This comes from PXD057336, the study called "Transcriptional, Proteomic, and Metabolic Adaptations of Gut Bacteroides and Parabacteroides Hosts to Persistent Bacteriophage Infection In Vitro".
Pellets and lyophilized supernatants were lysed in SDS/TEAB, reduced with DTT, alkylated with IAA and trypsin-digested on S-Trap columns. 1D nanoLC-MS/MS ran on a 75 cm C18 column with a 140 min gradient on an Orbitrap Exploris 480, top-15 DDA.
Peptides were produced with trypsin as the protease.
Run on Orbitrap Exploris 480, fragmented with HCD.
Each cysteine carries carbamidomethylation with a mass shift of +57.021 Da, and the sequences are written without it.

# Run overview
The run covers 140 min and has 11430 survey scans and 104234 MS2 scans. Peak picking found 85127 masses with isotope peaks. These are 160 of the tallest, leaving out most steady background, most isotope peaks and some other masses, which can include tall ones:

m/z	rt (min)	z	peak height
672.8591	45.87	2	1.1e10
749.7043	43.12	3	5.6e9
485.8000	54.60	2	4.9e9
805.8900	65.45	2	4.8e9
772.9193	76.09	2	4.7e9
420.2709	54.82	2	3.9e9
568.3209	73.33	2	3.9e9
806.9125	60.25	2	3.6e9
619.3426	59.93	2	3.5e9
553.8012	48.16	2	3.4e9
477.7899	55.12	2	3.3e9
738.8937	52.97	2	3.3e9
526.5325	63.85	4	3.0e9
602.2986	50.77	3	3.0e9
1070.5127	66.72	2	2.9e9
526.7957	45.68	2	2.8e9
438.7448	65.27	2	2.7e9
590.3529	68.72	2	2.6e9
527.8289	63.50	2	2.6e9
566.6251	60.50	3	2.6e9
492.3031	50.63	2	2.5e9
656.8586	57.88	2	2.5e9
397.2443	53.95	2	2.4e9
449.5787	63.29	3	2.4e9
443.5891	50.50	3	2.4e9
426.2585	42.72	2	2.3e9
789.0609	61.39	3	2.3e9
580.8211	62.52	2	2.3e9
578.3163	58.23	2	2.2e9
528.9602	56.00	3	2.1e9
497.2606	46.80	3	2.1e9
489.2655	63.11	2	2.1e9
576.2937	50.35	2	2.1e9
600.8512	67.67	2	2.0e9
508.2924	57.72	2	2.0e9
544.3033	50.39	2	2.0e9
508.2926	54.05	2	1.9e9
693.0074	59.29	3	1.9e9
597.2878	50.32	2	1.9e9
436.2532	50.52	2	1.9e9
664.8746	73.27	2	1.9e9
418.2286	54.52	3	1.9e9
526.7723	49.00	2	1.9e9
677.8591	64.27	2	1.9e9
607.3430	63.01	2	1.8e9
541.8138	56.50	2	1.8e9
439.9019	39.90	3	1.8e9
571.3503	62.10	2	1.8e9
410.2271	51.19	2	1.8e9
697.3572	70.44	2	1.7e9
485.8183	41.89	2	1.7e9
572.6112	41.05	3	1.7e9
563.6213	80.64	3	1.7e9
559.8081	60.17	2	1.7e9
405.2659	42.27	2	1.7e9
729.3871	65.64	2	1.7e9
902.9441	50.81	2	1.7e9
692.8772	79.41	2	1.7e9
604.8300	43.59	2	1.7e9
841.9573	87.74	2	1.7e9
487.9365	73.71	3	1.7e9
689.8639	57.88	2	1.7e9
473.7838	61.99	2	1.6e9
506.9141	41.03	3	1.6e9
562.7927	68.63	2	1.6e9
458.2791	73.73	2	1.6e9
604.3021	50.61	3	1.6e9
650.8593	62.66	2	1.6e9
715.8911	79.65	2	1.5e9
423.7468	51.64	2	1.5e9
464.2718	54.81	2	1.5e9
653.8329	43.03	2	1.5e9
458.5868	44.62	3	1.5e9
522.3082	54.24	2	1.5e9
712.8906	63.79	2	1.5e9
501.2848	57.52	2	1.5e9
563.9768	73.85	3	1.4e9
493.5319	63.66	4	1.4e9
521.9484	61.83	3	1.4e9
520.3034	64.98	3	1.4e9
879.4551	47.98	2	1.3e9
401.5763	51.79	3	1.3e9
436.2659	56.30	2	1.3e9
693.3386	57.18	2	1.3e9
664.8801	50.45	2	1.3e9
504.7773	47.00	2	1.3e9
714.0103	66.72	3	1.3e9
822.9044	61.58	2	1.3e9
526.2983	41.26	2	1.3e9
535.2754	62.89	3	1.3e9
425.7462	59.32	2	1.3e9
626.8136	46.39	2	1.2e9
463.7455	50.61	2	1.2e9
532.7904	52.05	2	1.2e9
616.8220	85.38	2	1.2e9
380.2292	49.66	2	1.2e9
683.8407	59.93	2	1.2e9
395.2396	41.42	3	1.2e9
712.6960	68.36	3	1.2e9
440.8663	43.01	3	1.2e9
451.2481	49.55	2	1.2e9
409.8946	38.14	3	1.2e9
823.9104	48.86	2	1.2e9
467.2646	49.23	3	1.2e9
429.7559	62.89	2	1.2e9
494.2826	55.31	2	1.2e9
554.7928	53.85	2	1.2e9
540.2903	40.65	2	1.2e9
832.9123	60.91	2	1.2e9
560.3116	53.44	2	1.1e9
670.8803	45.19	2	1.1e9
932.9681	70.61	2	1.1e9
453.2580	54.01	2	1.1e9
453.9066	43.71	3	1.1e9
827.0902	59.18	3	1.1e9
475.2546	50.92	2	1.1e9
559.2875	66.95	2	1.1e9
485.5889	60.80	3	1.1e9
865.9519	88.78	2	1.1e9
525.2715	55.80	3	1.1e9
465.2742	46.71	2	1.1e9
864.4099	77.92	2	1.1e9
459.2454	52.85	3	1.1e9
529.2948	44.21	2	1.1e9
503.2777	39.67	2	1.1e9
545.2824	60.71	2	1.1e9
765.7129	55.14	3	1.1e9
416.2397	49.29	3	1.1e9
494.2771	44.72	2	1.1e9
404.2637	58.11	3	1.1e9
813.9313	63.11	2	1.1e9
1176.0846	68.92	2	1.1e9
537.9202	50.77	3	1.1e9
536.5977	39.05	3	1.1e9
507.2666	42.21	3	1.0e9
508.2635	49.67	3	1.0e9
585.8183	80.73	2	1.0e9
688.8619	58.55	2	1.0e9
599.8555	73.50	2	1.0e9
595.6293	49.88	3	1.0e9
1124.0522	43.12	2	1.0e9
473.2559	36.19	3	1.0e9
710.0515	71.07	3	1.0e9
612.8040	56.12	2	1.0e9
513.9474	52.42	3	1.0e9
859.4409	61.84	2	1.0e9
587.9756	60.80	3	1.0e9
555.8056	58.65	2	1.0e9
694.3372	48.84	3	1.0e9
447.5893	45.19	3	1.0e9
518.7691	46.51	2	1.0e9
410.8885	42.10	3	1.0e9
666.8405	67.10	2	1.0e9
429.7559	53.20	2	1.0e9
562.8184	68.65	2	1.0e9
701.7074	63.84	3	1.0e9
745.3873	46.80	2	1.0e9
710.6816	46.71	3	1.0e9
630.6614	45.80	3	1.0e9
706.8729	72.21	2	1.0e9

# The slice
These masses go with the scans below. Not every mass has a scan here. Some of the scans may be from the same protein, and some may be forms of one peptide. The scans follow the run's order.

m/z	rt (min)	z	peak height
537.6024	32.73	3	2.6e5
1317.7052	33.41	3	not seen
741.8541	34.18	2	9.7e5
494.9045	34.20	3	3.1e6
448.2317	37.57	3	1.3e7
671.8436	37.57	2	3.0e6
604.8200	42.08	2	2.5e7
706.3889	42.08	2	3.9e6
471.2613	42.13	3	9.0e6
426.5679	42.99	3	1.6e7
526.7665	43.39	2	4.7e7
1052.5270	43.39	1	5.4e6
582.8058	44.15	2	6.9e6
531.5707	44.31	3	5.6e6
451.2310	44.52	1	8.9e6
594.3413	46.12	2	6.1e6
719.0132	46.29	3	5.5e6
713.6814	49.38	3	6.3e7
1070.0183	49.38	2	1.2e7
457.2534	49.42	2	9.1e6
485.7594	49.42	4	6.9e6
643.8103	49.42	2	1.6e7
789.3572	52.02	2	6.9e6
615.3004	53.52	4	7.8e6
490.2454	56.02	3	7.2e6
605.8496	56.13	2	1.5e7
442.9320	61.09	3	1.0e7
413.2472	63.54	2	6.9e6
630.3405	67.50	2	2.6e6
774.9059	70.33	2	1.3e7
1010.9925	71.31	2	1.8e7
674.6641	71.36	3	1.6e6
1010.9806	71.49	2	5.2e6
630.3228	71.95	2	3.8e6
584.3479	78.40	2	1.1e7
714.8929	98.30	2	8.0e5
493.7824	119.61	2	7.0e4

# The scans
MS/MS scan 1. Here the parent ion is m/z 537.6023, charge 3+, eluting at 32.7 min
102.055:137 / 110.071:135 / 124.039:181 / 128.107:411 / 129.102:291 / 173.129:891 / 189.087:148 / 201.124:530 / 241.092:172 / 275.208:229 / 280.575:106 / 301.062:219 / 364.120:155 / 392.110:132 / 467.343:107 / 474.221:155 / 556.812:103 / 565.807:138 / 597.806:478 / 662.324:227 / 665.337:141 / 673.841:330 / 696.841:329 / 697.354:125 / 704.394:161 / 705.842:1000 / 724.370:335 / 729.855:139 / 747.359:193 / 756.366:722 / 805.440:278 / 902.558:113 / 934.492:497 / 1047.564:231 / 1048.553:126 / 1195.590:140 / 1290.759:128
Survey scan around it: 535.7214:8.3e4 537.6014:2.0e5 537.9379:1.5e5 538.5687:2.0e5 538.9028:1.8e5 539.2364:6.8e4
Rank 1: VTSEM(ox)IETEDGKKK [0.99]
Protein: NADH-quinone oxidoreductase subunit I (nuoI, A0A6N2W9V9, Bacteroides intestinalis)
Assignments: imm(E) (102.055), y1-H2O (129.102), a2 (173.129), int(TS) (189.087), b2 (201.124), y2 (275.208), int(SEM(ox)) (364.120), y10-CH4SO 2+ (565.807), y10 2+ (597.806), y11 2+ (662.324), y12-CH4SO 2+ (673.841), y12-H2O 2+ (696.841), y6 (704.394), y12 2+ (705.842), y13-CH4SO 2+ (724.370), y13-H2O 2+ (747.359), y13 2+ (756.366), y7 (805.440), y8 (934.492), y9 (1047.564)

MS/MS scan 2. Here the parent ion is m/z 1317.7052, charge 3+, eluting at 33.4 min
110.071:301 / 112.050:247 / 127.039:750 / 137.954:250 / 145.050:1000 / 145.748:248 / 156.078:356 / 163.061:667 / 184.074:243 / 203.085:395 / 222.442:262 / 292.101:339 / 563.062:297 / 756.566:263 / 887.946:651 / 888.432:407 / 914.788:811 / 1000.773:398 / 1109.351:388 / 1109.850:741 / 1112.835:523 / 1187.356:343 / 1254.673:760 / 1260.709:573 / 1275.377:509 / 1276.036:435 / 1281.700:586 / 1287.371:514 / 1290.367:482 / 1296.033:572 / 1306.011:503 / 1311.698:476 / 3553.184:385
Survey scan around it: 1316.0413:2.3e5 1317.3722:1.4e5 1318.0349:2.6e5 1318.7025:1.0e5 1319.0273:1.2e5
Rank 1: no reliable match

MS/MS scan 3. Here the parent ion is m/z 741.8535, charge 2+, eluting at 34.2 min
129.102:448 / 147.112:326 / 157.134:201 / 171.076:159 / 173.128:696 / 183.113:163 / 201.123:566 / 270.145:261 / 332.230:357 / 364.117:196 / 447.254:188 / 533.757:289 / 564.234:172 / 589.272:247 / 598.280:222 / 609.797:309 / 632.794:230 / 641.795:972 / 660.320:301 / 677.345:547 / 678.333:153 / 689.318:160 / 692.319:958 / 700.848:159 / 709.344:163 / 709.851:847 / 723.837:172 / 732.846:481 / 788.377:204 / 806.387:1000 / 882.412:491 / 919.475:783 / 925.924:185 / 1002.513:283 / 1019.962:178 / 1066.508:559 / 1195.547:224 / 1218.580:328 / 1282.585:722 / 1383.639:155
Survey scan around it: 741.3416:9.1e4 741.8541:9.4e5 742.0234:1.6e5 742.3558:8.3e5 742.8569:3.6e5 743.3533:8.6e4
Compared with scan 1, the neutral mass is about 128.09 Da lighter. Recurring here: scan 1's b2. Moved by the same mass, divided by the ion's charge: that scan's y2 to 147.112 (y1 here), y7 to 677.345 (y6 here), y8 to 806.387 (y7 here), y9 to 919.475 (y8 here), y10 2+ to 533.757 (y9 2+ here).
Rank 1: VTSEM(ox)IETEDGKK [0.99]
Protein: NADH-quinone oxidoreductase subunit I (nuoI, A0A6N2W9V9, Bacteroides intestinalis)
Assignments: y1-H2O (129.102), y1 (147.112), a2 (173.128), b2-H2O (183.113), b2 (201.123), b3-H2O (270.145), y3 (332.230), int(SEM(ox)) (364.117), y4 (447.254), y9 2+ (533.757), b5 (564.234), y10-H2O 2+ (589.272), y10 2+ (598.280), y11-CH4SO 2+ (609.797), y11-H2O 2+ (632.794), y11 2+ (641.795), y6-NH3 (660.320), y6 (677.345), y12 2+ (692.319), p-CH4SO 2+ (709.851), p-H2O 2+ (732.846), y7-H2O (788.377), y7 (806.387), y8 (919.475), y9-CH4SO (1002.513), y9 (1066.508), y10 (1195.547), y11-CH4SO (1218.580), y11 (1282.585), y12 (1383.639)

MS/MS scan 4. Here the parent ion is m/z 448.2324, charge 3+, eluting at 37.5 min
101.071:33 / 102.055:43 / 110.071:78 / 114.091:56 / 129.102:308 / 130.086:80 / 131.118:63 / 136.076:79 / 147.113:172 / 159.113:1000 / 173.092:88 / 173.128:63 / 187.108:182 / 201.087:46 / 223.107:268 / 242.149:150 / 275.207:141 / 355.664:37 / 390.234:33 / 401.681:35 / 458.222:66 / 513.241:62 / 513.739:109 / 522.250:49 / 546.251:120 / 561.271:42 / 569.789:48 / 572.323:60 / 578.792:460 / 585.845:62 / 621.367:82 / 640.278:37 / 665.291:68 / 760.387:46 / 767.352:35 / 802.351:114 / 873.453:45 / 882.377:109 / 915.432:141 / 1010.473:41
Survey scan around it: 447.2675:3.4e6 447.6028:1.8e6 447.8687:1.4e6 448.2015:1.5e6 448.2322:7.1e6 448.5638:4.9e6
Rank 1: SVLQLHCDDKK [0.99]
Protein: NAD kinase (ppnK, A0A6N2XGB6, Bacteroides intestinalis)
Assignments: imm(Q) (101.071), imm(H) (110.071), y1-H2O (129.102), y1-NH3 (130.086), y1 (147.113), a2 (159.113), b2 (187.108), int(LQ) (242.149), y2 (275.207), y3 (390.234), y6 2+ (401.681), y7 2+ (458.222), y8-H2O 2+ (513.241), y8-NH3 2+ (513.739), y8 2+ (522.250), y9-H2O 2+ (569.789), y9 2+ (578.792), y5 (665.291), y6 (802.351), y7 (915.432)

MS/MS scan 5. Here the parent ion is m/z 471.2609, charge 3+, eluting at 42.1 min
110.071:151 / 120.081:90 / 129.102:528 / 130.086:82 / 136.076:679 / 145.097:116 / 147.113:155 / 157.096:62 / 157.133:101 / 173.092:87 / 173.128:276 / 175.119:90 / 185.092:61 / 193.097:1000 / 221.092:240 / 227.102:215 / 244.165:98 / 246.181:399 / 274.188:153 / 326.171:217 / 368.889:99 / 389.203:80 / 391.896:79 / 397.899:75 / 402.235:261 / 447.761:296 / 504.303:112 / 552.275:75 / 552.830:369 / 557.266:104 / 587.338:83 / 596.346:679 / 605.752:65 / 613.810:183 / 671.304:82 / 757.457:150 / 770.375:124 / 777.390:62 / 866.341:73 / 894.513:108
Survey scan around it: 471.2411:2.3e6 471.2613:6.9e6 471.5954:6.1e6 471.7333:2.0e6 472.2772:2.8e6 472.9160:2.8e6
Rank 1: GYSPLHNLKPGTK [0.99]
Protein: prolyl oligopeptidase (EAJ06_14070, A0A4Q5HE69, Bacteroides intestinalis)
Assignments: imm(H) (110.071), y1-H2O (129.102), y1-NH3 (130.086), imm(Y) (136.076), y1 (147.113), int(SP-CO) (157.096), int(SP) (185.092), a2 (193.097), b2 (221.092), y10 3+ (368.889), y11 3+ (397.899), y4 (402.235), y8 2+ (447.761), y9 2+ (504.303), y10 2+ (552.830), y11-H2O 2+ (587.338), y11 2+ (596.346), y7 (757.457), y8 (894.513)

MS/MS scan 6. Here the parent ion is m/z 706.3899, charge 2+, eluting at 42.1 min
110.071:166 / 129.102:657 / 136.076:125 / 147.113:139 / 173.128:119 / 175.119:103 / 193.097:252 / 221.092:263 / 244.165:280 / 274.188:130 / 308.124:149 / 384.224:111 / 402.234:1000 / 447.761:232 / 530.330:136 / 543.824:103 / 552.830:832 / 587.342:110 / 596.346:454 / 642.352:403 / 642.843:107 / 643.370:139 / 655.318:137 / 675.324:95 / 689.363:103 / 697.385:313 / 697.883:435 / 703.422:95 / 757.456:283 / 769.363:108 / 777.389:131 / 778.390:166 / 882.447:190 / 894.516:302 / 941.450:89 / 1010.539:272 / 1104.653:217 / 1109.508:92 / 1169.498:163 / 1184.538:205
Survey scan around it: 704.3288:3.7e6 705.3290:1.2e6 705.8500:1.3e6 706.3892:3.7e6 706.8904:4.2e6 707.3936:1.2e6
Same neutral mass as scan 5, in a different charge state and at about the same time. Shared peaks include that scan's b2, y1, y4, y7, y8, y8 2+, y10 2+ and y11 2+.
Rank 1: GYSPLHNLKPGTK [0.99]
Protein: prolyl oligopeptidase (EAJ06_14070, A0A4Q5HE69, Bacteroides intestinalis)
Assignments: imm(H) (110.071), y1-H2O (129.102), imm(Y) (136.076), y1 (147.113), a2 (193.097), b2 (221.092), b3 (308.124), y4-H2O (384.224), y4 (402.234), y8 2+ (447.761), y5 (530.330), y10-H2O 2+ (543.824), y10 2+ (552.830), y11-H2O 2+ (587.342), y11 2+ (596.346), b6 (655.318), p-H2O 2+ (697.385), p-H2O 2+ M+1 (697.883), int(PLHNLK) (703.422), y7 (757.456), b7 (769.363), b8 (882.447), y8 (894.516), b9 (1010.539), y10 (1104.653)

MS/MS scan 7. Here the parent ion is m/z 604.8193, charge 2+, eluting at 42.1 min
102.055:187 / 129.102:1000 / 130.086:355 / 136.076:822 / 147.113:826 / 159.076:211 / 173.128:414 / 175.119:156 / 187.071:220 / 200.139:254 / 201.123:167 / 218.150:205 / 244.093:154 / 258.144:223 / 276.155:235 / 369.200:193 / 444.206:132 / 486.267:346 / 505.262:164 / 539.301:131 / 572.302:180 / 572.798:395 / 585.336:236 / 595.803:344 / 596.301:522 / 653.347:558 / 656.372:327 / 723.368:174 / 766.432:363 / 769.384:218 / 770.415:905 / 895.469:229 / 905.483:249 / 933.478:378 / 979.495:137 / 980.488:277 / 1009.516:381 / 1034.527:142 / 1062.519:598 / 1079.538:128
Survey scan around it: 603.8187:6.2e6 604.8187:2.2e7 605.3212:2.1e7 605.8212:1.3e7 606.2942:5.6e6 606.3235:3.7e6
Rank 1: RLTDVANYEK [0.99]
Protein: prolyl oligopeptidase (EAJ06_14070, A0A4Q5HE69, Bacteroides intestinalis)
Assignments: imm(E) (102.055), y1-H2O (129.102), y1-NH3 (130.086), imm(Y) (136.076), y1 (147.113), y2-H2O (258.144), y2 (276.155), b4 (486.267), b5 (585.336), p-NH3 2+ (596.301), b6 (656.372), y6 (723.368), b7 (770.415), a8 (905.483), b8 (933.478), a9 (1034.527), b9 (1062.519)
Apparently also in the isolation window: SLNEINAVGHR, 2+, precursor 605.32. Ions: y1 (175.119), b2 (201.123), y3 (369.200), b4 (444.206), y5 (539.301), y6 (653.347), y7 (766.432), y8 (895.469), y9 (1009.516)

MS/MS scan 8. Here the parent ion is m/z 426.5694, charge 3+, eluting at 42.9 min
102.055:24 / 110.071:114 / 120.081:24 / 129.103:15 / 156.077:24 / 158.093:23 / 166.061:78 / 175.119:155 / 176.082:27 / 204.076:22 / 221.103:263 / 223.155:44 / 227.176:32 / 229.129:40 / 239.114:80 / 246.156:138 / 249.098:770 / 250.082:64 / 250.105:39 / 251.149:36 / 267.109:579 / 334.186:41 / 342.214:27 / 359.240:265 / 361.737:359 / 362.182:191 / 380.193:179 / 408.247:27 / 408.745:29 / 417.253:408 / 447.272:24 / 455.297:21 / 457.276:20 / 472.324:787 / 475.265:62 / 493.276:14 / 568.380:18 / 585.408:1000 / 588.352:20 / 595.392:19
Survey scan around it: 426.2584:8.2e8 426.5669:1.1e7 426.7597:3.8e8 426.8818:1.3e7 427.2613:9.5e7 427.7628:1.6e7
Rank 1: no confident match
Part of the spectrum fits: EHILLAR, 2+, precursor 426.26. Ions: y1 (175.119), y2 (246.156), b2 (267.109), y3 (359.240), b3 (380.193), y4 (472.324), b4 (493.276), y5 (585.408)

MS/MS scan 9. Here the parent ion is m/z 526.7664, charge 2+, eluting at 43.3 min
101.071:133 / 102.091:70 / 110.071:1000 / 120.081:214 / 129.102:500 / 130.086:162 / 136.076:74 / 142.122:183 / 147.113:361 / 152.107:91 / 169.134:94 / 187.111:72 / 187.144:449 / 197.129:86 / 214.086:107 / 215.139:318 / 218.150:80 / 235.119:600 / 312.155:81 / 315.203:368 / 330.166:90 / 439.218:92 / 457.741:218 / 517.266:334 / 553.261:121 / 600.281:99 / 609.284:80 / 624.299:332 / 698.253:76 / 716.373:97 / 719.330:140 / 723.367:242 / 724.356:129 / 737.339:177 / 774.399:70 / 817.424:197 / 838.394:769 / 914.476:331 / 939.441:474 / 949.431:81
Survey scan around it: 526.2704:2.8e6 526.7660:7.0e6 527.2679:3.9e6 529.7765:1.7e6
Against scan 7, the neutral mass is about 156.11 Da lighter. Recurring here: that scan's y1 and y6. Shifted by that mass: scan 7's b4 to 330.166 (b3 here).
Rank 1: LTDVANYEK [0.99]
Protein: prolyl oligopeptidase (EAJ06_14070, A0A4Q5HE69, Bacteroides intestinalis)
Assignments: y1-H2O (129.102), y1-NH3 (130.086), imm(Y) (136.076), y1 (147.113), a2 (187.144), b2-H2O (197.129), b2 (215.139), b3-H2O (312.155), b3 (330.166), y3 (439.218), y4 (553.261), y5 (624.299), y6 (723.367), y7 (838.394), y8 (939.441)

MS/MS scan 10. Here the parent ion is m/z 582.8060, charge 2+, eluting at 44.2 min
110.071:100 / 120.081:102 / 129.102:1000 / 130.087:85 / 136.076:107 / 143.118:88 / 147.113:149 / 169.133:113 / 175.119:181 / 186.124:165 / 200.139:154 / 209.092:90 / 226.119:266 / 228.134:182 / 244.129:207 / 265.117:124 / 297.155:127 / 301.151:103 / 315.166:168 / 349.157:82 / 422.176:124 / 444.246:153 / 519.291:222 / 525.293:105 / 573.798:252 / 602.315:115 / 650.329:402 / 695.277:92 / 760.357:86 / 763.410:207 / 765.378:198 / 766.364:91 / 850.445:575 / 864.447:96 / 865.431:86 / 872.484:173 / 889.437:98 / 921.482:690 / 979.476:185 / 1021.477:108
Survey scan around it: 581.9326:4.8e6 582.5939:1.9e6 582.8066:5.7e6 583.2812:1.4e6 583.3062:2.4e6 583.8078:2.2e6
Rank 1: DKASIMGVSTR [0.99]
Protein: AcrB/AcrD/AcrF family protein (DWZ32_08860, A0AB37MA72, Bacteroides intestinalis)
Assignments: y1 (175.119), int(KA) (200.139), b2-H2O (226.119), b2 (244.129), b3-H2O (297.155), b3 (315.166), y5 (519.291), y10 2+ (525.293), p-H2O 2+ (573.798), y6 (650.329), y7 (763.410), y8 (850.445), b9 (889.437), y9 (921.482)

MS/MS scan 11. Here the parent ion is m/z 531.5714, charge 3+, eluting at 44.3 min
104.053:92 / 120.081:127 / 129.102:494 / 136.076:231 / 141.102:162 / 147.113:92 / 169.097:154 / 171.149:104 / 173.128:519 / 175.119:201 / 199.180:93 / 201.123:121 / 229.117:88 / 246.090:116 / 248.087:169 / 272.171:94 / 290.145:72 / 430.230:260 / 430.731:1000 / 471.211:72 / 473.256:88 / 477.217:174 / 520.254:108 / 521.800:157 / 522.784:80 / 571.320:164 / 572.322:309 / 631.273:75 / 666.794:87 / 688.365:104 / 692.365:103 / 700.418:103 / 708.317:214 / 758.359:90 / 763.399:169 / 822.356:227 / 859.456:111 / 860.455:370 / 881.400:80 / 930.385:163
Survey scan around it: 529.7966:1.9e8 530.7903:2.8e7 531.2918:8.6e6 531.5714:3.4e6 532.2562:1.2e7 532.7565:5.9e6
Rank 1: YPATMVTTADHDDR [0.90]
Protein: prolyl oligopeptidase (EAJ06_14070, A0A4Q5HE69, Bacteroides intestinalis)
Assignments: imm(M) (104.053), imm(Y) (136.076), y1 (175.119), y2 (290.145), y13 3+ (477.217), y11 2+ (631.273), y12 2+ (666.794), y8 (930.385)

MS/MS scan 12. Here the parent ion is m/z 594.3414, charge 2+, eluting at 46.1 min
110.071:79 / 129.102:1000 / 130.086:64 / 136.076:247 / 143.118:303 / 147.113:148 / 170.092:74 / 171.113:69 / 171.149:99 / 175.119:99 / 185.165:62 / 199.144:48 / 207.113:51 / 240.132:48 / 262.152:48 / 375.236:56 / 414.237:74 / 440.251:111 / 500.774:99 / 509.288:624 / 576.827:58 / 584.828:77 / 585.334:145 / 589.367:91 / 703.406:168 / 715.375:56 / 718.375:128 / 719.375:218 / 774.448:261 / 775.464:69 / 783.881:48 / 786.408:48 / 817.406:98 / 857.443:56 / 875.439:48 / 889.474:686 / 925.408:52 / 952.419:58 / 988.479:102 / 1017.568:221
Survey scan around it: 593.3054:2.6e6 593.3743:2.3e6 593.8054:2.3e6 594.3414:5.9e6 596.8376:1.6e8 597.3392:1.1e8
Rank 1: GIKDANTILSR [0.99]
Protein: RagB/SusD family nutrient uptake outer membrane protein (DWW10_18260, A0A412XYP9, Bacteroides intestinalis)
Assignments: a2 (143.118), b2 (171.113), y1 (175.119), y2 (262.152), y3 (375.236), b4 (414.237), y9-NH3 2+ (500.774), y9 2+ (509.288), p-H2O 2+ (585.334), y5 (589.367), y6 (703.406), y7 (774.448), y8 (889.474), y9 (1017.568)

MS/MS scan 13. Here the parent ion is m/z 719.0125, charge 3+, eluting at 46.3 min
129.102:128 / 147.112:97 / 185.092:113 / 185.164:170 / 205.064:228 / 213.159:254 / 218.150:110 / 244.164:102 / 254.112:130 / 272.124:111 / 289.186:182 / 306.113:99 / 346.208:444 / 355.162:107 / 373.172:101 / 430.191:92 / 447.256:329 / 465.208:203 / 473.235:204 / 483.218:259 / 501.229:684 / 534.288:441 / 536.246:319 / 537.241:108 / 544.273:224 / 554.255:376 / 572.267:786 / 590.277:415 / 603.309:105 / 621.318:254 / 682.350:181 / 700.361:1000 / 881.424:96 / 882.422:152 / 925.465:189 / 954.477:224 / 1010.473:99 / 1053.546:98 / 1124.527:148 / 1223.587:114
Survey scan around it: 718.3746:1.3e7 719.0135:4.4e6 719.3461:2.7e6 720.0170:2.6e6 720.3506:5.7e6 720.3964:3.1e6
Rank 1: M(ox)GTPQSQDQLVYQNPAHPK [0.90]
Protein: prolyl oligopeptidase (EAJ06_14070, A0A4Q5HE69, Bacteroides intestinalis)
Assignments: y1-H2O (129.102), y1 (147.112), b2 (205.064), y2 (244.164), b3 (306.113), b6-CH4SO (554.255), y16 2+ (925.465), y8 (954.477), y9 (1053.546)

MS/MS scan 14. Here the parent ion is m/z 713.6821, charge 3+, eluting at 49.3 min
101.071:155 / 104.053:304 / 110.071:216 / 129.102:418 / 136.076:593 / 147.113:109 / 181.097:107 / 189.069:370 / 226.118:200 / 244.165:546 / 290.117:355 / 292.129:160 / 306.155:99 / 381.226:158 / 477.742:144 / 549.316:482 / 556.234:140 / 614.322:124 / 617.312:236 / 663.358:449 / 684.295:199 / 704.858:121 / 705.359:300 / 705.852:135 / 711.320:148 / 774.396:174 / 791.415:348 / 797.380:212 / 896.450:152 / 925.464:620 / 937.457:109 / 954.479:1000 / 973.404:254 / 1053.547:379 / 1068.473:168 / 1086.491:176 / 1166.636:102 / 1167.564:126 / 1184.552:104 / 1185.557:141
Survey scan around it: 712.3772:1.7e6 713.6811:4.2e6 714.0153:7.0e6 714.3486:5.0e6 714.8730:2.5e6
Against scan 13, the neutral mass is about 15.99 Da lighter. Shared peaks include scan 13's y1, y2, y8, y9 and y16 2+. Moved by the same mass: that scan's b2 to 189.069, b3 to 290.117.
Rank 1: MGTPQSQDQLVYQNPAHPK [0.99]
Protein: prolyl oligopeptidase (EAJ06_14070, A0A4Q5HE69, Bacteroides intestinalis)
Assignments: imm(Q) (101.071), imm(M) (104.053), imm(H) (110.071), y1-H2O (129.102), imm(Y) (136.076), y1 (147.113), b2 (189.069), int(PQ) (226.118), y2 (244.165), b3 (290.117), int(YQ) (292.129), int(PAH) (306.155), y3 (381.226), y8 2+ (477.742), y5 (549.316), int(PQSQD) (556.234), y16 3+ (617.312), y6 (663.358), int(PQSQDQ) (684.295), y12 2+ (705.359), y7-NH3 (774.396), y7 (791.415), y16 2+ (925.464), y8-NH3 (937.457), y8 (954.479), b9 (973.404), y9 (1053.547), b10-H2O (1068.473), b10 (1086.491), y10 (1166.636), b11 (1185.557)

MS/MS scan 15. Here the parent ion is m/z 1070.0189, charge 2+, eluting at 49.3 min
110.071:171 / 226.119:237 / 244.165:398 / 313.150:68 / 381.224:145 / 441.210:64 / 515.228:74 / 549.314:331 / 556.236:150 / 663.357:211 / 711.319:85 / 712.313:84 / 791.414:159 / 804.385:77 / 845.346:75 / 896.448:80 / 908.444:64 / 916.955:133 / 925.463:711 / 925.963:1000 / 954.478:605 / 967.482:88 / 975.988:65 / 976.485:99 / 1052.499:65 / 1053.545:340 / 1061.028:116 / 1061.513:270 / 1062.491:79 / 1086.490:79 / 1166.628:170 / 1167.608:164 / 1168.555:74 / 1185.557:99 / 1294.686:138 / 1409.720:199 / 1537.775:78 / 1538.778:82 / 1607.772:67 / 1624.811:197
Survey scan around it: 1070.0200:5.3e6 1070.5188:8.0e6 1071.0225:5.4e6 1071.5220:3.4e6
Same neutral mass as scan 14, in a different charge state and at about the same time. Recurring here: scan 14's y3, y5, y6, y7, y8, y9, y10 and y16 2+.
Rank 1: MGTPQSQDQLVYQNPAHPK [0.99]
Protein: prolyl oligopeptidase (EAJ06_14070, A0A4Q5HE69, Bacteroides intestinalis)
Assignments: imm(H) (110.071), int(PQ) (226.119), y2 (244.165), int(PQS) (313.150), y3 (381.224), int(PQSQ) (441.210), b5 (515.228), y5 (549.314), int(PQSQD) (556.236), y6 (663.357), b7-H2O (712.313), y7 (791.414), b8 (845.346), y16-NH3 2+ (916.955), y16 2+ (925.463), y16 2+ M+1 (925.963), y8 (954.478), y17-NH3 2+ (967.482), y17 2+ (975.988), y17 2+ M+1 (976.485), y9 (1053.545), p-NH3 2+ (1061.513), b10 (1086.490), y10 (1166.628), b11 (1185.557), y11 (1294.686), y12 (1409.720), y13 (1537.775), y13 M+1 (1538.778), y14-NH3 (1607.772), y14 (1624.811)

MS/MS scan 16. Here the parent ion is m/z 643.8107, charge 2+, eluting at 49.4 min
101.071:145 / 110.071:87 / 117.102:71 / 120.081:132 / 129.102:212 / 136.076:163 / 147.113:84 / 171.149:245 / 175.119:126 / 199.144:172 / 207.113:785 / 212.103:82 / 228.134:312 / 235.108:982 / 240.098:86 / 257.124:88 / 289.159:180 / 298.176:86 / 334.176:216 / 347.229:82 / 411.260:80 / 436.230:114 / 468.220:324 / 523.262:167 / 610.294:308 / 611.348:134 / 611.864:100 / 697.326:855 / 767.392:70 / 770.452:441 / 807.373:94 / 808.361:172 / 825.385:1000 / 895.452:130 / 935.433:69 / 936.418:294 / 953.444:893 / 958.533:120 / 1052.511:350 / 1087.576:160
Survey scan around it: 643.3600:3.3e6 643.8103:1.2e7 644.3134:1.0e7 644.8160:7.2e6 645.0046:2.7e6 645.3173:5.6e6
Rank 1: SFVQQSSSFGGR [0.99]
Protein: AcrB/AcrD/AcrF family protein (DWZ32_08860, A0AB37MA72, Bacteroides intestinalis)
Assignments: imm(Q) (101.071), imm(F) (120.081), y1 (175.119), a2 (207.113), int(VQ) (228.134), b2 (235.108), int(QQ) (257.124), y3 (289.159), b3 (334.176), y4 (436.230), y9-H2O 2+ (468.220), y5 (523.262), y6 (610.294), y7 (697.326), y8-H2O (807.373), y8-NH3 (808.361), y8 (825.385), y9-H2O (935.433), y9-NH3 (936.418), y9 (953.444), y10 (1052.511)

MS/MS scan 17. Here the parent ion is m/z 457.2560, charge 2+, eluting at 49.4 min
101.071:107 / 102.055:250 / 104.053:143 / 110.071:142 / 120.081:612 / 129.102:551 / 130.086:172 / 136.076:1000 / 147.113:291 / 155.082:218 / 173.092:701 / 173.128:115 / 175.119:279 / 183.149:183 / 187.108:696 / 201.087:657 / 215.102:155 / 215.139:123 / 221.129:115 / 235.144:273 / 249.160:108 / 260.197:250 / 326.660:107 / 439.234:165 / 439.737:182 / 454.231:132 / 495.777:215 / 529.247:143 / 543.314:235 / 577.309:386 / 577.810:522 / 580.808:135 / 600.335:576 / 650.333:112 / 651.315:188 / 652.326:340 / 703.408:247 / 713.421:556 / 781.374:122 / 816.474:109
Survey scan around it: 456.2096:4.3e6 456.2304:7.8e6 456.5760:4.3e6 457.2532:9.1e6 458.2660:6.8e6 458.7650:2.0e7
Rank 1: AELGPADIK [0.90]
Protein: AcrB/AcrD/AcrF family protein (DWZ32_08860, A0AB37MA72, Bacteroides intestinalis)
Assignments: imm(E) (102.055), y1-H2O (129.102), y1-NH3 (130.086), y1 (147.113), a2 (173.092), b2 (201.087), y2 (260.197), y5 (543.314), y6 (600.335), y7 (713.421)

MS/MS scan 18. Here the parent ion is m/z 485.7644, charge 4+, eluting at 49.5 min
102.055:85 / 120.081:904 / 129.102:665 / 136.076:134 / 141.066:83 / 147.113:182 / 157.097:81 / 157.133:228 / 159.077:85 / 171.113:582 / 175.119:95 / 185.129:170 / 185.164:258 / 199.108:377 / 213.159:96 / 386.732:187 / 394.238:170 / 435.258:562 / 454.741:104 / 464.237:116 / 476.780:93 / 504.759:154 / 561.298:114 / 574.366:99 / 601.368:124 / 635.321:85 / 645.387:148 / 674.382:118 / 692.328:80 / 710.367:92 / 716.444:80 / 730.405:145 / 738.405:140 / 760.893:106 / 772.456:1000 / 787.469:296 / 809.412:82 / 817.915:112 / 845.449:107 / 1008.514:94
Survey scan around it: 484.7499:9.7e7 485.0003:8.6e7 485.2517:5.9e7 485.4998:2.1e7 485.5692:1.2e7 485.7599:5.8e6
Rank 1: unidentified

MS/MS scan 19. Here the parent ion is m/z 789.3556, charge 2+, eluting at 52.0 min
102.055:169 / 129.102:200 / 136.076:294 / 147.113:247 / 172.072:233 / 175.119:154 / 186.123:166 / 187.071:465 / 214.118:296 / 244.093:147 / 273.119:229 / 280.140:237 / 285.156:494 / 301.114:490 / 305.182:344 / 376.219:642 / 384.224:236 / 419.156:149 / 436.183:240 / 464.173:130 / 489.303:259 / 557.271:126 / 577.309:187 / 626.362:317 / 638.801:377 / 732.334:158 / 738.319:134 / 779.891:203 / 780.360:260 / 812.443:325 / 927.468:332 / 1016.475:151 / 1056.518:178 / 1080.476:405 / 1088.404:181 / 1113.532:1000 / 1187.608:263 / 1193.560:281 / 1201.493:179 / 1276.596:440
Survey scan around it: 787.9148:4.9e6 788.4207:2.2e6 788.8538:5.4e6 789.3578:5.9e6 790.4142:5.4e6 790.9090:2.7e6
Rank 1: GGGEYGEDWHIAGTK at M+1 [0.99]
Protein: prolyl oligopeptidase (EAJ06_14070, A0A4Q5HE69, Bacteroides intestinalis)
Assignments: imm(E) (102.055), y1-H2O (129.102), imm(Y) (136.076), y1 (147.113), b3 (172.072), int(GE) (187.071), int(GGE) (244.093), a4 (273.119), b4 (301.114), y3 (305.182), y4 (376.219), a5 (436.183), b5 (464.173), y5 (489.303), y10 2+ (557.271), y6 (626.362), y11 2+ (638.801), y7 (812.443), y8 (927.468), y9 (1056.518), b10 (1088.404), y10 (1113.532), b11 (1201.493), y11 (1276.596)

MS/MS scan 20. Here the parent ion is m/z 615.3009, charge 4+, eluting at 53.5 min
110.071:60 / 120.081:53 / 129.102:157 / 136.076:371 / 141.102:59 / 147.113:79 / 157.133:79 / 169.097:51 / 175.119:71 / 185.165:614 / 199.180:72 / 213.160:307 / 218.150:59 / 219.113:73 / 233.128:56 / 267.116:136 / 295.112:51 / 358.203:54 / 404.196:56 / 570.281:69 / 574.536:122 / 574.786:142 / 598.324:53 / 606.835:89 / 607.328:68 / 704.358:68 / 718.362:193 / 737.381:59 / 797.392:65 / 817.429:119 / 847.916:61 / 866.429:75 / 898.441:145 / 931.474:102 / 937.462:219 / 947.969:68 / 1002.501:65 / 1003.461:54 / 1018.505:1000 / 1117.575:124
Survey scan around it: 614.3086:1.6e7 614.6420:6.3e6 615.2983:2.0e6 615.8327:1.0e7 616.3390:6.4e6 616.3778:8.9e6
Rank 1: YPATMVTTADHDDRVVPAHSFK [0.90]
Protein: prolyl oligopeptidase (EAJ06_14070, A0A4Q5HE69, Bacteroides intestinalis)
Assignments: imm(H) (110.071), imm(F) (120.081), y1-H2O (129.102), imm(Y) (136.076), y1 (147.113), a2 (233.128), y21 4+ (574.536), y21 4+ M+1 (574.786), y12 2+ (704.358), y14 2+ (797.392), y15 2+ (847.916), y16 2+ (898.441), y17 2+ (947.969)

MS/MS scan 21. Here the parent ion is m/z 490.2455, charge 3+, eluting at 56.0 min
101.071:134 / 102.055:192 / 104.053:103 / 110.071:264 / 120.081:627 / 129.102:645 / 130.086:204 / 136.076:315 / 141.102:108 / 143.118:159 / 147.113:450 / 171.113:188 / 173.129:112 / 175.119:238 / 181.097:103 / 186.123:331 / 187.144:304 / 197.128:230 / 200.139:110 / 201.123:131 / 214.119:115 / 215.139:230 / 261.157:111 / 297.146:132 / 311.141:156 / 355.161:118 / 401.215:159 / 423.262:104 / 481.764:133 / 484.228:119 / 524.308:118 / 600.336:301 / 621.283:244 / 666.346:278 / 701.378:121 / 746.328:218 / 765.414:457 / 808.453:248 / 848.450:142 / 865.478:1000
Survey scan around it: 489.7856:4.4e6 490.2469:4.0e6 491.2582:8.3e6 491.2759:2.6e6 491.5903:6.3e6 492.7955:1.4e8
Rank 1: NVIWDLHQSDNK [0.90]
Protein: RagB/SusD family nutrient uptake outer membrane protein (DWW10_18260, A0A412XYP9, Bacteroides intestinalis)
Assignments: imm(Q) (101.071), imm(H) (110.071), y1-H2O (129.102), y1-NH3 (130.086), y1 (147.113), a2 (186.123), b2 (214.119), y2 (261.157)
Apparently also in the isolation window: IGGNLTYLK, 2+, precursor 489.78. Ions: b2 (171.113), y3 (423.262), y4 (524.308), y7 (808.453), y8 (865.478)

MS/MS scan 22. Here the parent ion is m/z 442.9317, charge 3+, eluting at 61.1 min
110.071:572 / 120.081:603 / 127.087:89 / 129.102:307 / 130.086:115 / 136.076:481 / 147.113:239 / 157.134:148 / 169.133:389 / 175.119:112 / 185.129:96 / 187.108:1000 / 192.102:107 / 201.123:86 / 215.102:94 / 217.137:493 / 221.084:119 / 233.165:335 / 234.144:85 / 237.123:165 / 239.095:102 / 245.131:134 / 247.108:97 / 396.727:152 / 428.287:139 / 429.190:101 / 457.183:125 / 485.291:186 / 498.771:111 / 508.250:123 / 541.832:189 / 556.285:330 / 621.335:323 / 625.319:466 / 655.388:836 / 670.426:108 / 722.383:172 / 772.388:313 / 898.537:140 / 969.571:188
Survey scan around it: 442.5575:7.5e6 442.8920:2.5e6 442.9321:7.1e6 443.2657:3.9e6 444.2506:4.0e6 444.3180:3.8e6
Rank 1: LMIADINKPALK [0.99]
Protein: prolyl oligopeptidase (EAJ06_14070, A0A4Q5HE69, Bacteroides intestinalis)
Assignments: y1-H2O (129.102), y1-NH3 (130.086), y1 (147.113), a2 (217.137), b2 (245.131), y4 (428.287), y9 2+ (485.291), y10 2+ (541.832), y6 (670.426), y8 (898.537), y9 (969.571)

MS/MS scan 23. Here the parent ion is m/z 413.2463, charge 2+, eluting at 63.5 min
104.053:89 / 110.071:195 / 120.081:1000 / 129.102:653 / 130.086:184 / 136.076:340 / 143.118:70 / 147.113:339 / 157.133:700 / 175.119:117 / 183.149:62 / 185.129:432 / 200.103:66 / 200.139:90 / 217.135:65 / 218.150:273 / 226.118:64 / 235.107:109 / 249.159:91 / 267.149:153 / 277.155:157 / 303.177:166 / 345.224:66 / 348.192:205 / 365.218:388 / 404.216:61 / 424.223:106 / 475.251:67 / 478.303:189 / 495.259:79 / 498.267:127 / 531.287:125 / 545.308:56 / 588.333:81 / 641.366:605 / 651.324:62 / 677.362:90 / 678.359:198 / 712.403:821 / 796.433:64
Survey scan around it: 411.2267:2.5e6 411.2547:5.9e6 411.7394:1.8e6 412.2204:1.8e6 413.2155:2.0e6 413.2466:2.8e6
Rank 1: IAYLFAK [0.98]
Protein: RagB/SusD family nutrient uptake outer membrane protein (DWW10_18260, A0A412XYP9, Bacteroides intestinalis)
Assignments: imm(F) (120.081), y1-H2O (129.102), y1-NH3 (130.086), imm(Y) (136.076), y1 (147.113), a2 (157.133), b2 (185.129), y2-H2O (200.139), y2 (218.150), int(AY) (235.107), int(YL-CO) (249.159), int(YL) (277.155), b3 (348.192), y3 (365.218), int(YLF) (424.223), y4 (478.303), int(AYLF) (495.259), y5 (641.366), y6 (712.403)
Apparently also in the isolation window: DKAQAHIEAGAK, 3+, precursor 413.55. Ions: y5 (475.251), y6 (588.333), b6 (651.324), y8 (796.433)

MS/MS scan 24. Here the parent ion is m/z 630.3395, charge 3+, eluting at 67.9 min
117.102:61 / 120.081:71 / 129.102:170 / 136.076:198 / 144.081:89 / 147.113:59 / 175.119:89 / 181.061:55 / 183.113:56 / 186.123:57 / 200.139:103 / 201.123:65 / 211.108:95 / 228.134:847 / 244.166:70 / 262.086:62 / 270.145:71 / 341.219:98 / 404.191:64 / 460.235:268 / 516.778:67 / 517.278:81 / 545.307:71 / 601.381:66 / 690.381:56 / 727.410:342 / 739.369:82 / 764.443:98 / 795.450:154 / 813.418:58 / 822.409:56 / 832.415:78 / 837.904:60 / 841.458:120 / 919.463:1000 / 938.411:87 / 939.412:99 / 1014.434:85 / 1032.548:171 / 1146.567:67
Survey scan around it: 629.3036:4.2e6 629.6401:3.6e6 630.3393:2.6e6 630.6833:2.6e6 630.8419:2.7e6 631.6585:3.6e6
Rank 1: unknown

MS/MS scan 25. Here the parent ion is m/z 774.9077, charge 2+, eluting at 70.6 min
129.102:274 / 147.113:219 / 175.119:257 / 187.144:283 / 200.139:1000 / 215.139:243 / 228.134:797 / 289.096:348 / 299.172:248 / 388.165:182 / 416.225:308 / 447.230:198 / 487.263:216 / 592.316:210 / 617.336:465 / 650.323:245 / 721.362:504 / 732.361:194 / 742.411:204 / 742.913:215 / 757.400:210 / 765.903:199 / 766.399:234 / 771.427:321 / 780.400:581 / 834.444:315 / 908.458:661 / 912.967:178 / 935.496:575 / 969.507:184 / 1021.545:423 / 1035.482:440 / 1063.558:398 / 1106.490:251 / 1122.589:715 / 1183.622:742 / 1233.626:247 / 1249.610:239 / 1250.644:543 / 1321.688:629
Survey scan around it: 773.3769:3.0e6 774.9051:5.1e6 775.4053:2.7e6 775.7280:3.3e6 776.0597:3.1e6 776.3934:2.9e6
Rank 1: NIAQTLQYGLSGQR [0.99]
Protein: AcrB/AcrD/AcrF family protein (DWZ32_08860, A0AB37MA72, Bacteroides intestinalis)
Assignments: y1 (175.119), int(TL-CO) (187.144), a2 (200.139), int(TL) (215.139), b2 (228.134), b3 (299.172), y4 (447.230), y6 (617.336), p-H2O 2+ (765.903), p-NH3 2+ (766.399), y7 (780.400), y8 (908.458), y9 (1021.545), y10 (1122.589), y11-NH3 (1233.626), y11 (1250.644), y12 (1321.688)

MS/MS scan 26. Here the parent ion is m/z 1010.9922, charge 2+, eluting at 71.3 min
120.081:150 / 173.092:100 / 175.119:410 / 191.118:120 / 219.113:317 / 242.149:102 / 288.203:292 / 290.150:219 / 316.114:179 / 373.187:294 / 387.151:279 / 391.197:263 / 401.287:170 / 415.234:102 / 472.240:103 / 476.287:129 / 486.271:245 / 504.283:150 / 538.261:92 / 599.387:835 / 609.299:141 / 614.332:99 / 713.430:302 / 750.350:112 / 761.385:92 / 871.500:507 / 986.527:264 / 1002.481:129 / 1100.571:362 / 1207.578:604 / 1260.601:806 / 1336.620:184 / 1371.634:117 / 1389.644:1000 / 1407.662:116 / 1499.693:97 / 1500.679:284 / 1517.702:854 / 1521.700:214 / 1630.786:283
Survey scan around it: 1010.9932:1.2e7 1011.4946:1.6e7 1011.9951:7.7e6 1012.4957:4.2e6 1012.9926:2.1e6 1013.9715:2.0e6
Rank 1: FAATLQECNDGTNPTLIR [0.75] or FAATLQECNDGTNPTIIR [0.25]
Mass alone cannot separate the I and L versions.
Protein: prolyl oligopeptidase (EAJ06_14070, A0A4Q5HE69, Bacteroides intestinalis)
Assignments for the first candidate: imm(F) (120.081), int(AT) (173.092), y1 (175.119), a2 (191.118), b2 (219.113), int(LQ) (242.149), y2 (288.203), b3 (290.150), b4-H2O (373.187), b4 (391.197), y3 (401.287), int(TLQE) (472.240), a5 (476.287), b5-H2O (486.271), b5 (504.283), y5 (599.387), b6-H2O (614.332), y6 (713.430), y13-H2O 2+ (750.350), b7 (761.385), y8 (871.500), y9 (986.527), p-NH3 2+ (1002.481), y10 (1100.571), y11 (1260.601), y12-H2O (1371.634), y12 (1389.644), y13-H2O (1499.693), y13-NH3 (1500.679), y13 (1517.702), y14 (1630.786)
Apparently also in the isolation window: AEDAINAEPLCEVAYNNK, 2+, precursor 1010.97. Ions: b3 (316.114), b4 (387.151), y4 (538.261), y5 (609.299), y10 (1207.578), y11 (1336.620), y12 (1407.662), y13 (1521.700)

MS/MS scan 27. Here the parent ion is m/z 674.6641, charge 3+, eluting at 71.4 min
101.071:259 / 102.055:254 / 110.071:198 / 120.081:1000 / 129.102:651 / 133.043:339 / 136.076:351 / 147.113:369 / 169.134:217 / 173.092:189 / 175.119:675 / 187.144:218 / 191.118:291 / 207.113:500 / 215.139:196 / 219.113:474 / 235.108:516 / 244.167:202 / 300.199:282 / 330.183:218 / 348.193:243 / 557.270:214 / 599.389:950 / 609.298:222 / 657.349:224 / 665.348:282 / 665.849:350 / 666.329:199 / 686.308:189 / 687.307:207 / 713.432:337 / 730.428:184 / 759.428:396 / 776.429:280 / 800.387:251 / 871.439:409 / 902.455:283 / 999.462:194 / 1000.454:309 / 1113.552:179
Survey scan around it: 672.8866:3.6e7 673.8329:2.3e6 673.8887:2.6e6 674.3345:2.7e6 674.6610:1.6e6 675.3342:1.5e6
Rank 1: FAATLQECNDGTNPTIIR at M+1 [0.30] or FAATLQECNDGTNPTLIR at M+1 [0.30] or none of these [0.40]
Mass alone cannot separate the I and L versions.
Protein: prolyl oligopeptidase (EAJ06_14070, A0A4Q5HE69, Bacteroides intestinalis), if the peptide is right
Assignments for the first candidate: imm(Q) (101.071), imm(E) (102.055), imm(F) (120.081), imm(C(cam)) (133.043), y1 (175.119), a2 (191.118), b2 (219.113), y5 2+ (300.199), y5 (599.389), y6 (713.432)

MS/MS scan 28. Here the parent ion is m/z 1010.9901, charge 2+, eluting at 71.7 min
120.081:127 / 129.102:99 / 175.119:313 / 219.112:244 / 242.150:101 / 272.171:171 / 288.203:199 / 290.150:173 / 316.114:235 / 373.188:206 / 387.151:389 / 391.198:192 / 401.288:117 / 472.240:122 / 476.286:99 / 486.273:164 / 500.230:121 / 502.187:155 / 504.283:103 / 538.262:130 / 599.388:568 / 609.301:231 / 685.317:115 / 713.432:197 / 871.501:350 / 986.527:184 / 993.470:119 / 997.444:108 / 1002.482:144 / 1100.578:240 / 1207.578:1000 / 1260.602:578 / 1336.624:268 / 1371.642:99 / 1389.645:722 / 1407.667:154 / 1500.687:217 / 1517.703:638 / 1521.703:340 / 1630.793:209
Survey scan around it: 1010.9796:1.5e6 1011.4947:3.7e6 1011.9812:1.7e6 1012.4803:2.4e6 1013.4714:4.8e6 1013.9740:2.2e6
Rank 1: FAATLQECNDGTNPTLIR [0.75] or FAATLQECNDGTNPTIIR [0.25]
Mass alone cannot separate the I and L versions.
Protein: prolyl oligopeptidase (EAJ06_14070, A0A4Q5HE69, Bacteroides intestinalis)
Assignments for the first candidate: imm(F) (120.081), y1 (175.119), b2 (219.112), int(LQ) (242.150), y2 (288.203), b3 (290.150), b4-H2O (373.188), b4 (391.198), y3 (401.288), int(TLQE) (472.240), a5 (476.286), b5-H2O (486.273), b5 (504.283), y5 (599.388), y6 (713.432), y8 (871.501), y9 (986.527), p-NH3 2+ (1002.482), y10 (1100.578), y11 (1260.602), y12-H2O (1371.642), y12 (1389.645), y13-NH3 (1500.687), y13 (1517.703), y14 (1630.793)
Apparently also in the isolation window: AEDAINAEPLCEVAYNNK, 2+, precursor 1010.97. Ions: b3 (316.114), b4 (387.151), y4 (538.262), y5 (609.301), b7 (685.317), y8 (997.444), y10 (1207.578), y11 (1336.624), y12 (1407.667), y13 (1521.703)

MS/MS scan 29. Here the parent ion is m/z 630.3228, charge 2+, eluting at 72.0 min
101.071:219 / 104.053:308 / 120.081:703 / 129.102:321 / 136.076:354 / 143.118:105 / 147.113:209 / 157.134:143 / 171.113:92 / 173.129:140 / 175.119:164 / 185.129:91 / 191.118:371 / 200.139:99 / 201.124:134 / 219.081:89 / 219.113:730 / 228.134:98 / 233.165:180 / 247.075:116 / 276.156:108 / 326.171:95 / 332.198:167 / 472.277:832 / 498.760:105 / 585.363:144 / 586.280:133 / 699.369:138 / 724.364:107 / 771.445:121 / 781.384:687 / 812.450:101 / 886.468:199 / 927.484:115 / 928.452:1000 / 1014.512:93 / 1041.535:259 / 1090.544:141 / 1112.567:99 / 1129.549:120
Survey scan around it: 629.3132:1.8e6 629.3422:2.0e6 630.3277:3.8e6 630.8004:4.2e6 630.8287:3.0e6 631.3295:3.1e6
Rank 1: FAIFGNTYQAK [0.99]
Protein: NAD kinase (ppnK, A0A6N2XGB6, Bacteroides intestinalis)
Assignments: imm(Q) (101.071), imm(F) (120.081), y1-H2O (129.102), imm(Y) (136.076), y1 (147.113), int(AI-CO) (157.134), int(AI) (185.129), a2 (191.118), y2-H2O (200.139), y2-NH3 (201.124), b2 (219.113), b3 (332.198), y6 (724.364), y7 (781.384), y8 (928.452), y9 (1041.535), y10 (1112.567)
Apparently also in the isolation window: MDQDWIPVEK, 2+, precursor 630.80. Ions: b2 (247.075), y2 (276.156), y4 (472.277), y5 (585.363), y7 (886.468), y9 (1129.549)

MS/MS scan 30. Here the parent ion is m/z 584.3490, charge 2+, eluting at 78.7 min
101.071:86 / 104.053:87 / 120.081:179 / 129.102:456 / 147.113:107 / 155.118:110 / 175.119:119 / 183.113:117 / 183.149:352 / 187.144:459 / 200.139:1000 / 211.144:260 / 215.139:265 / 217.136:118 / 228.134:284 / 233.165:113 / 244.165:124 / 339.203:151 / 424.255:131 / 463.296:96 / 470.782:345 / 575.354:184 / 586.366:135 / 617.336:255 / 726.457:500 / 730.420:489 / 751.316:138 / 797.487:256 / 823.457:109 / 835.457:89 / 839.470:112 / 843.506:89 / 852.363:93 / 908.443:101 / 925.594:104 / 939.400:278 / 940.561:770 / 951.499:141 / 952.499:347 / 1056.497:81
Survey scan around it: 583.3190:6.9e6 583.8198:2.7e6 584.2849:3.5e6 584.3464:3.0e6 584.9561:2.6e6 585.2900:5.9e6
Rank 1: NIPILGINTGR [0.90]
Protein: NAD kinase (ppnK, A0A6N2XGB6, Bacteroides intestinalis)
Assignments: y1 (175.119), a2 (200.139), b2 (228.134), y9 2+ (470.782), y6 (617.336), y7 (730.420), y8 (843.506), y9 (940.561)

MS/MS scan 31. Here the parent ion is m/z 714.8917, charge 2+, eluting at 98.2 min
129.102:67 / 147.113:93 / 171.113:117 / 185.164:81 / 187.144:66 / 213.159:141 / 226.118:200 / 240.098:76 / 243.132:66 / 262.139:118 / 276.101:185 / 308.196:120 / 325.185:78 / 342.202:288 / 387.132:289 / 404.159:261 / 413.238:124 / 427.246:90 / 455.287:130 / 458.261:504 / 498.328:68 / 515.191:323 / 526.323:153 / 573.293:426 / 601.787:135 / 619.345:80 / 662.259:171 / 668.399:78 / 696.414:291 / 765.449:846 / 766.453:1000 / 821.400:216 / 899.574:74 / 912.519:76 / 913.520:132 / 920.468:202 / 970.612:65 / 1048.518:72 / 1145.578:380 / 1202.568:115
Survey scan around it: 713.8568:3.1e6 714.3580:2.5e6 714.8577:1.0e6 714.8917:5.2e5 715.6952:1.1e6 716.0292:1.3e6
Rank 1: VAIPQVGVMDMLR [0.90]
Protein: prolyl oligopeptidase (EAJ06_14070, A0A4Q5HE69, Bacteroides intestinalis)
Assignments: b2 (171.113), y10 2+ (573.293), y7 (821.400), y8 (920.468), y9 (1048.518), y10 (1145.578)

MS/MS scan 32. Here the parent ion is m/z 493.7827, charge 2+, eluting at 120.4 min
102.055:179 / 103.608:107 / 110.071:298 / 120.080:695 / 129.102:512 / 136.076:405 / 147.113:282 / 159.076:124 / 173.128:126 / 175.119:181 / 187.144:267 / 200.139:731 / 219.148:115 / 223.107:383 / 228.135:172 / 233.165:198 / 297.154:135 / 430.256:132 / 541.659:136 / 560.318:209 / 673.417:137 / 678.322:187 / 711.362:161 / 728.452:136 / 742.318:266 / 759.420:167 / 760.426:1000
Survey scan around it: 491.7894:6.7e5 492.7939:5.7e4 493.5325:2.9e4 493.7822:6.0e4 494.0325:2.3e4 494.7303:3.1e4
Rank 1: unknown

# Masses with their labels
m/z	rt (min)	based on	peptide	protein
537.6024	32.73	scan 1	VTSEM(ox)IETEDGKKK	nuoI
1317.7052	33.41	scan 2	no label	-
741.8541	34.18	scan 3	VTSEM(ox)IETEDGKK	nuoI
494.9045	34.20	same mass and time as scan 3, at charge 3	VTSEM(ox)IETEDGKK	nuoI
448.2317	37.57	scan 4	SVLQLHCDDKK	ppnK
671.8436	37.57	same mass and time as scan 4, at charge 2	SVLQLHCDDKK	ppnK
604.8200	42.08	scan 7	RLTDVANYEK	prolyl oligopeptidase (A0A4Q5HE69)
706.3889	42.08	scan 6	GYSPLHNLKPGTK	prolyl oligopeptidase (A0A4Q5HE69)
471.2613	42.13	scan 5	GYSPLHNLKPGTK	prolyl oligopeptidase (A0A4Q5HE69)
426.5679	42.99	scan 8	no label	-
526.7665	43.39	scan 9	LTDVANYEK	prolyl oligopeptidase (A0A4Q5HE69)
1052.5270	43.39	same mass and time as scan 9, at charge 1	LTDVANYEK	prolyl oligopeptidase (A0A4Q5HE69)
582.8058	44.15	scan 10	DKASIMGVSTR	AcrB/AcrD/AcrF family protein (A0AB37MA72)
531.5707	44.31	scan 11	YPATMVTTADHDDR	prolyl oligopeptidase (A0A4Q5HE69)
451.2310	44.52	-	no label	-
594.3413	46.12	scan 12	GIKDANTILSR	RagB/SusD family nutrient uptake outer membrane protein (A0A412XYP9)
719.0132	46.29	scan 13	M(ox)GTPQSQDQLVYQNPAHPK	prolyl oligopeptidase (A0A4Q5HE69)
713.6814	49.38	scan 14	MGTPQSQDQLVYQNPAHPK	prolyl oligopeptidase (A0A4Q5HE69)
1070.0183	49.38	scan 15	MGTPQSQDQLVYQNPAHPK	prolyl oligopeptidase (A0A4Q5HE69)
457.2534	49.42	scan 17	AELGPADIK	AcrB/AcrD/AcrF family protein (A0AB37MA72)
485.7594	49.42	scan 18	no label	-
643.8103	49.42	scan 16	SFVQQSSSFGGR	AcrB/AcrD/AcrF family protein (A0AB37MA72)
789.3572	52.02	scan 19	GGGEYGEDWHIAGTK at M+1	prolyl oligopeptidase (A0A4Q5HE69)
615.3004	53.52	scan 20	YPATMVTTADHDDRVVPAHSFK	prolyl oligopeptidase (A0A4Q5HE69)
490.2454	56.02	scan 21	NVIWDLHQSDNK	RagB/SusD family nutrient uptake outer membrane protein (A0A412XYP9)
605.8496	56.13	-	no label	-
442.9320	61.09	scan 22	LMIADINKPALK	prolyl oligopeptidase (A0A4Q5HE69)
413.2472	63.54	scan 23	IAYLFAK	RagB/SusD family nutrient uptake outer membrane protein (A0A412XYP9)
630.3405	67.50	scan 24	no label	-
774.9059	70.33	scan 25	NIAQTLQYGLSGQR	AcrB/AcrD/AcrF family protein (A0AB37MA72)
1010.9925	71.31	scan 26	FAATLQECNDGTNPTLIR (I or L uncertain)	prolyl oligopeptidase (A0A4Q5HE69)
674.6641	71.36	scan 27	FAATLQECNDGTNPTIIR at M+1 (only a guess)	prolyl oligopeptidase (A0A4Q5HE69), if the peptide is right
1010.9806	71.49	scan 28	FAATLQECNDGTNPTLIR (I or L uncertain)	prolyl oligopeptidase (A0A4Q5HE69)
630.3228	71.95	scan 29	FAIFGNTYQAK	ppnK
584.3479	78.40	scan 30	NIPILGINTGR	ppnK
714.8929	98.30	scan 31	VAIPQVGVMDMLR	prolyl oligopeptidase (A0A4Q5HE69)
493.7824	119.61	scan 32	no label	-

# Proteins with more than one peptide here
- Scans 1 and 3: 2 peptides of NADH-quinone oxidoreductase subunit I (nuoI, A0A6N2W9V9, Bacteroides intestinalis). These scans cover residues 87-100 of its 170 residues.
- Scans 4, 29 and 30: 3 peptides of NAD kinase (ppnK, A0A6N2XGB6, Bacteroides intestinalis). These scans cover residues 3-13, 86-96 and 126-136 of its 289 residues.
- Scans 5, 6, 7, 9, 11, 13, 14, 15, 19, 20, 22, 26, 28 and 31: 10 peptides of prolyl oligopeptidase (EAJ06_14070, A0A4Q5HE69, Bacteroides intestinalis). These scans cover residues 83-92, 228-246, 319-330, 505-519, 572-584 and 613-665 of its 702 residues. Scan 27 may belong here too.
- Scans 10, 16, 17 and 25: 4 peptides of AcrB/AcrD/AcrF family protein (DWZ32_08860, A0AB37MA72, Bacteroides intestinalis). These scans cover residues 261-269, 638-649 and 705-729 of its 1010 residues.
- Scans 12, 21 and 23: 3 peptides of RagB/SusD family nutrient uptake outer membrane protein (DWW10_18260, A0A412XYP9, Bacteroides intestinalis). These scans cover residues 126-136, 270-281 and 519-525 of its 615 residues.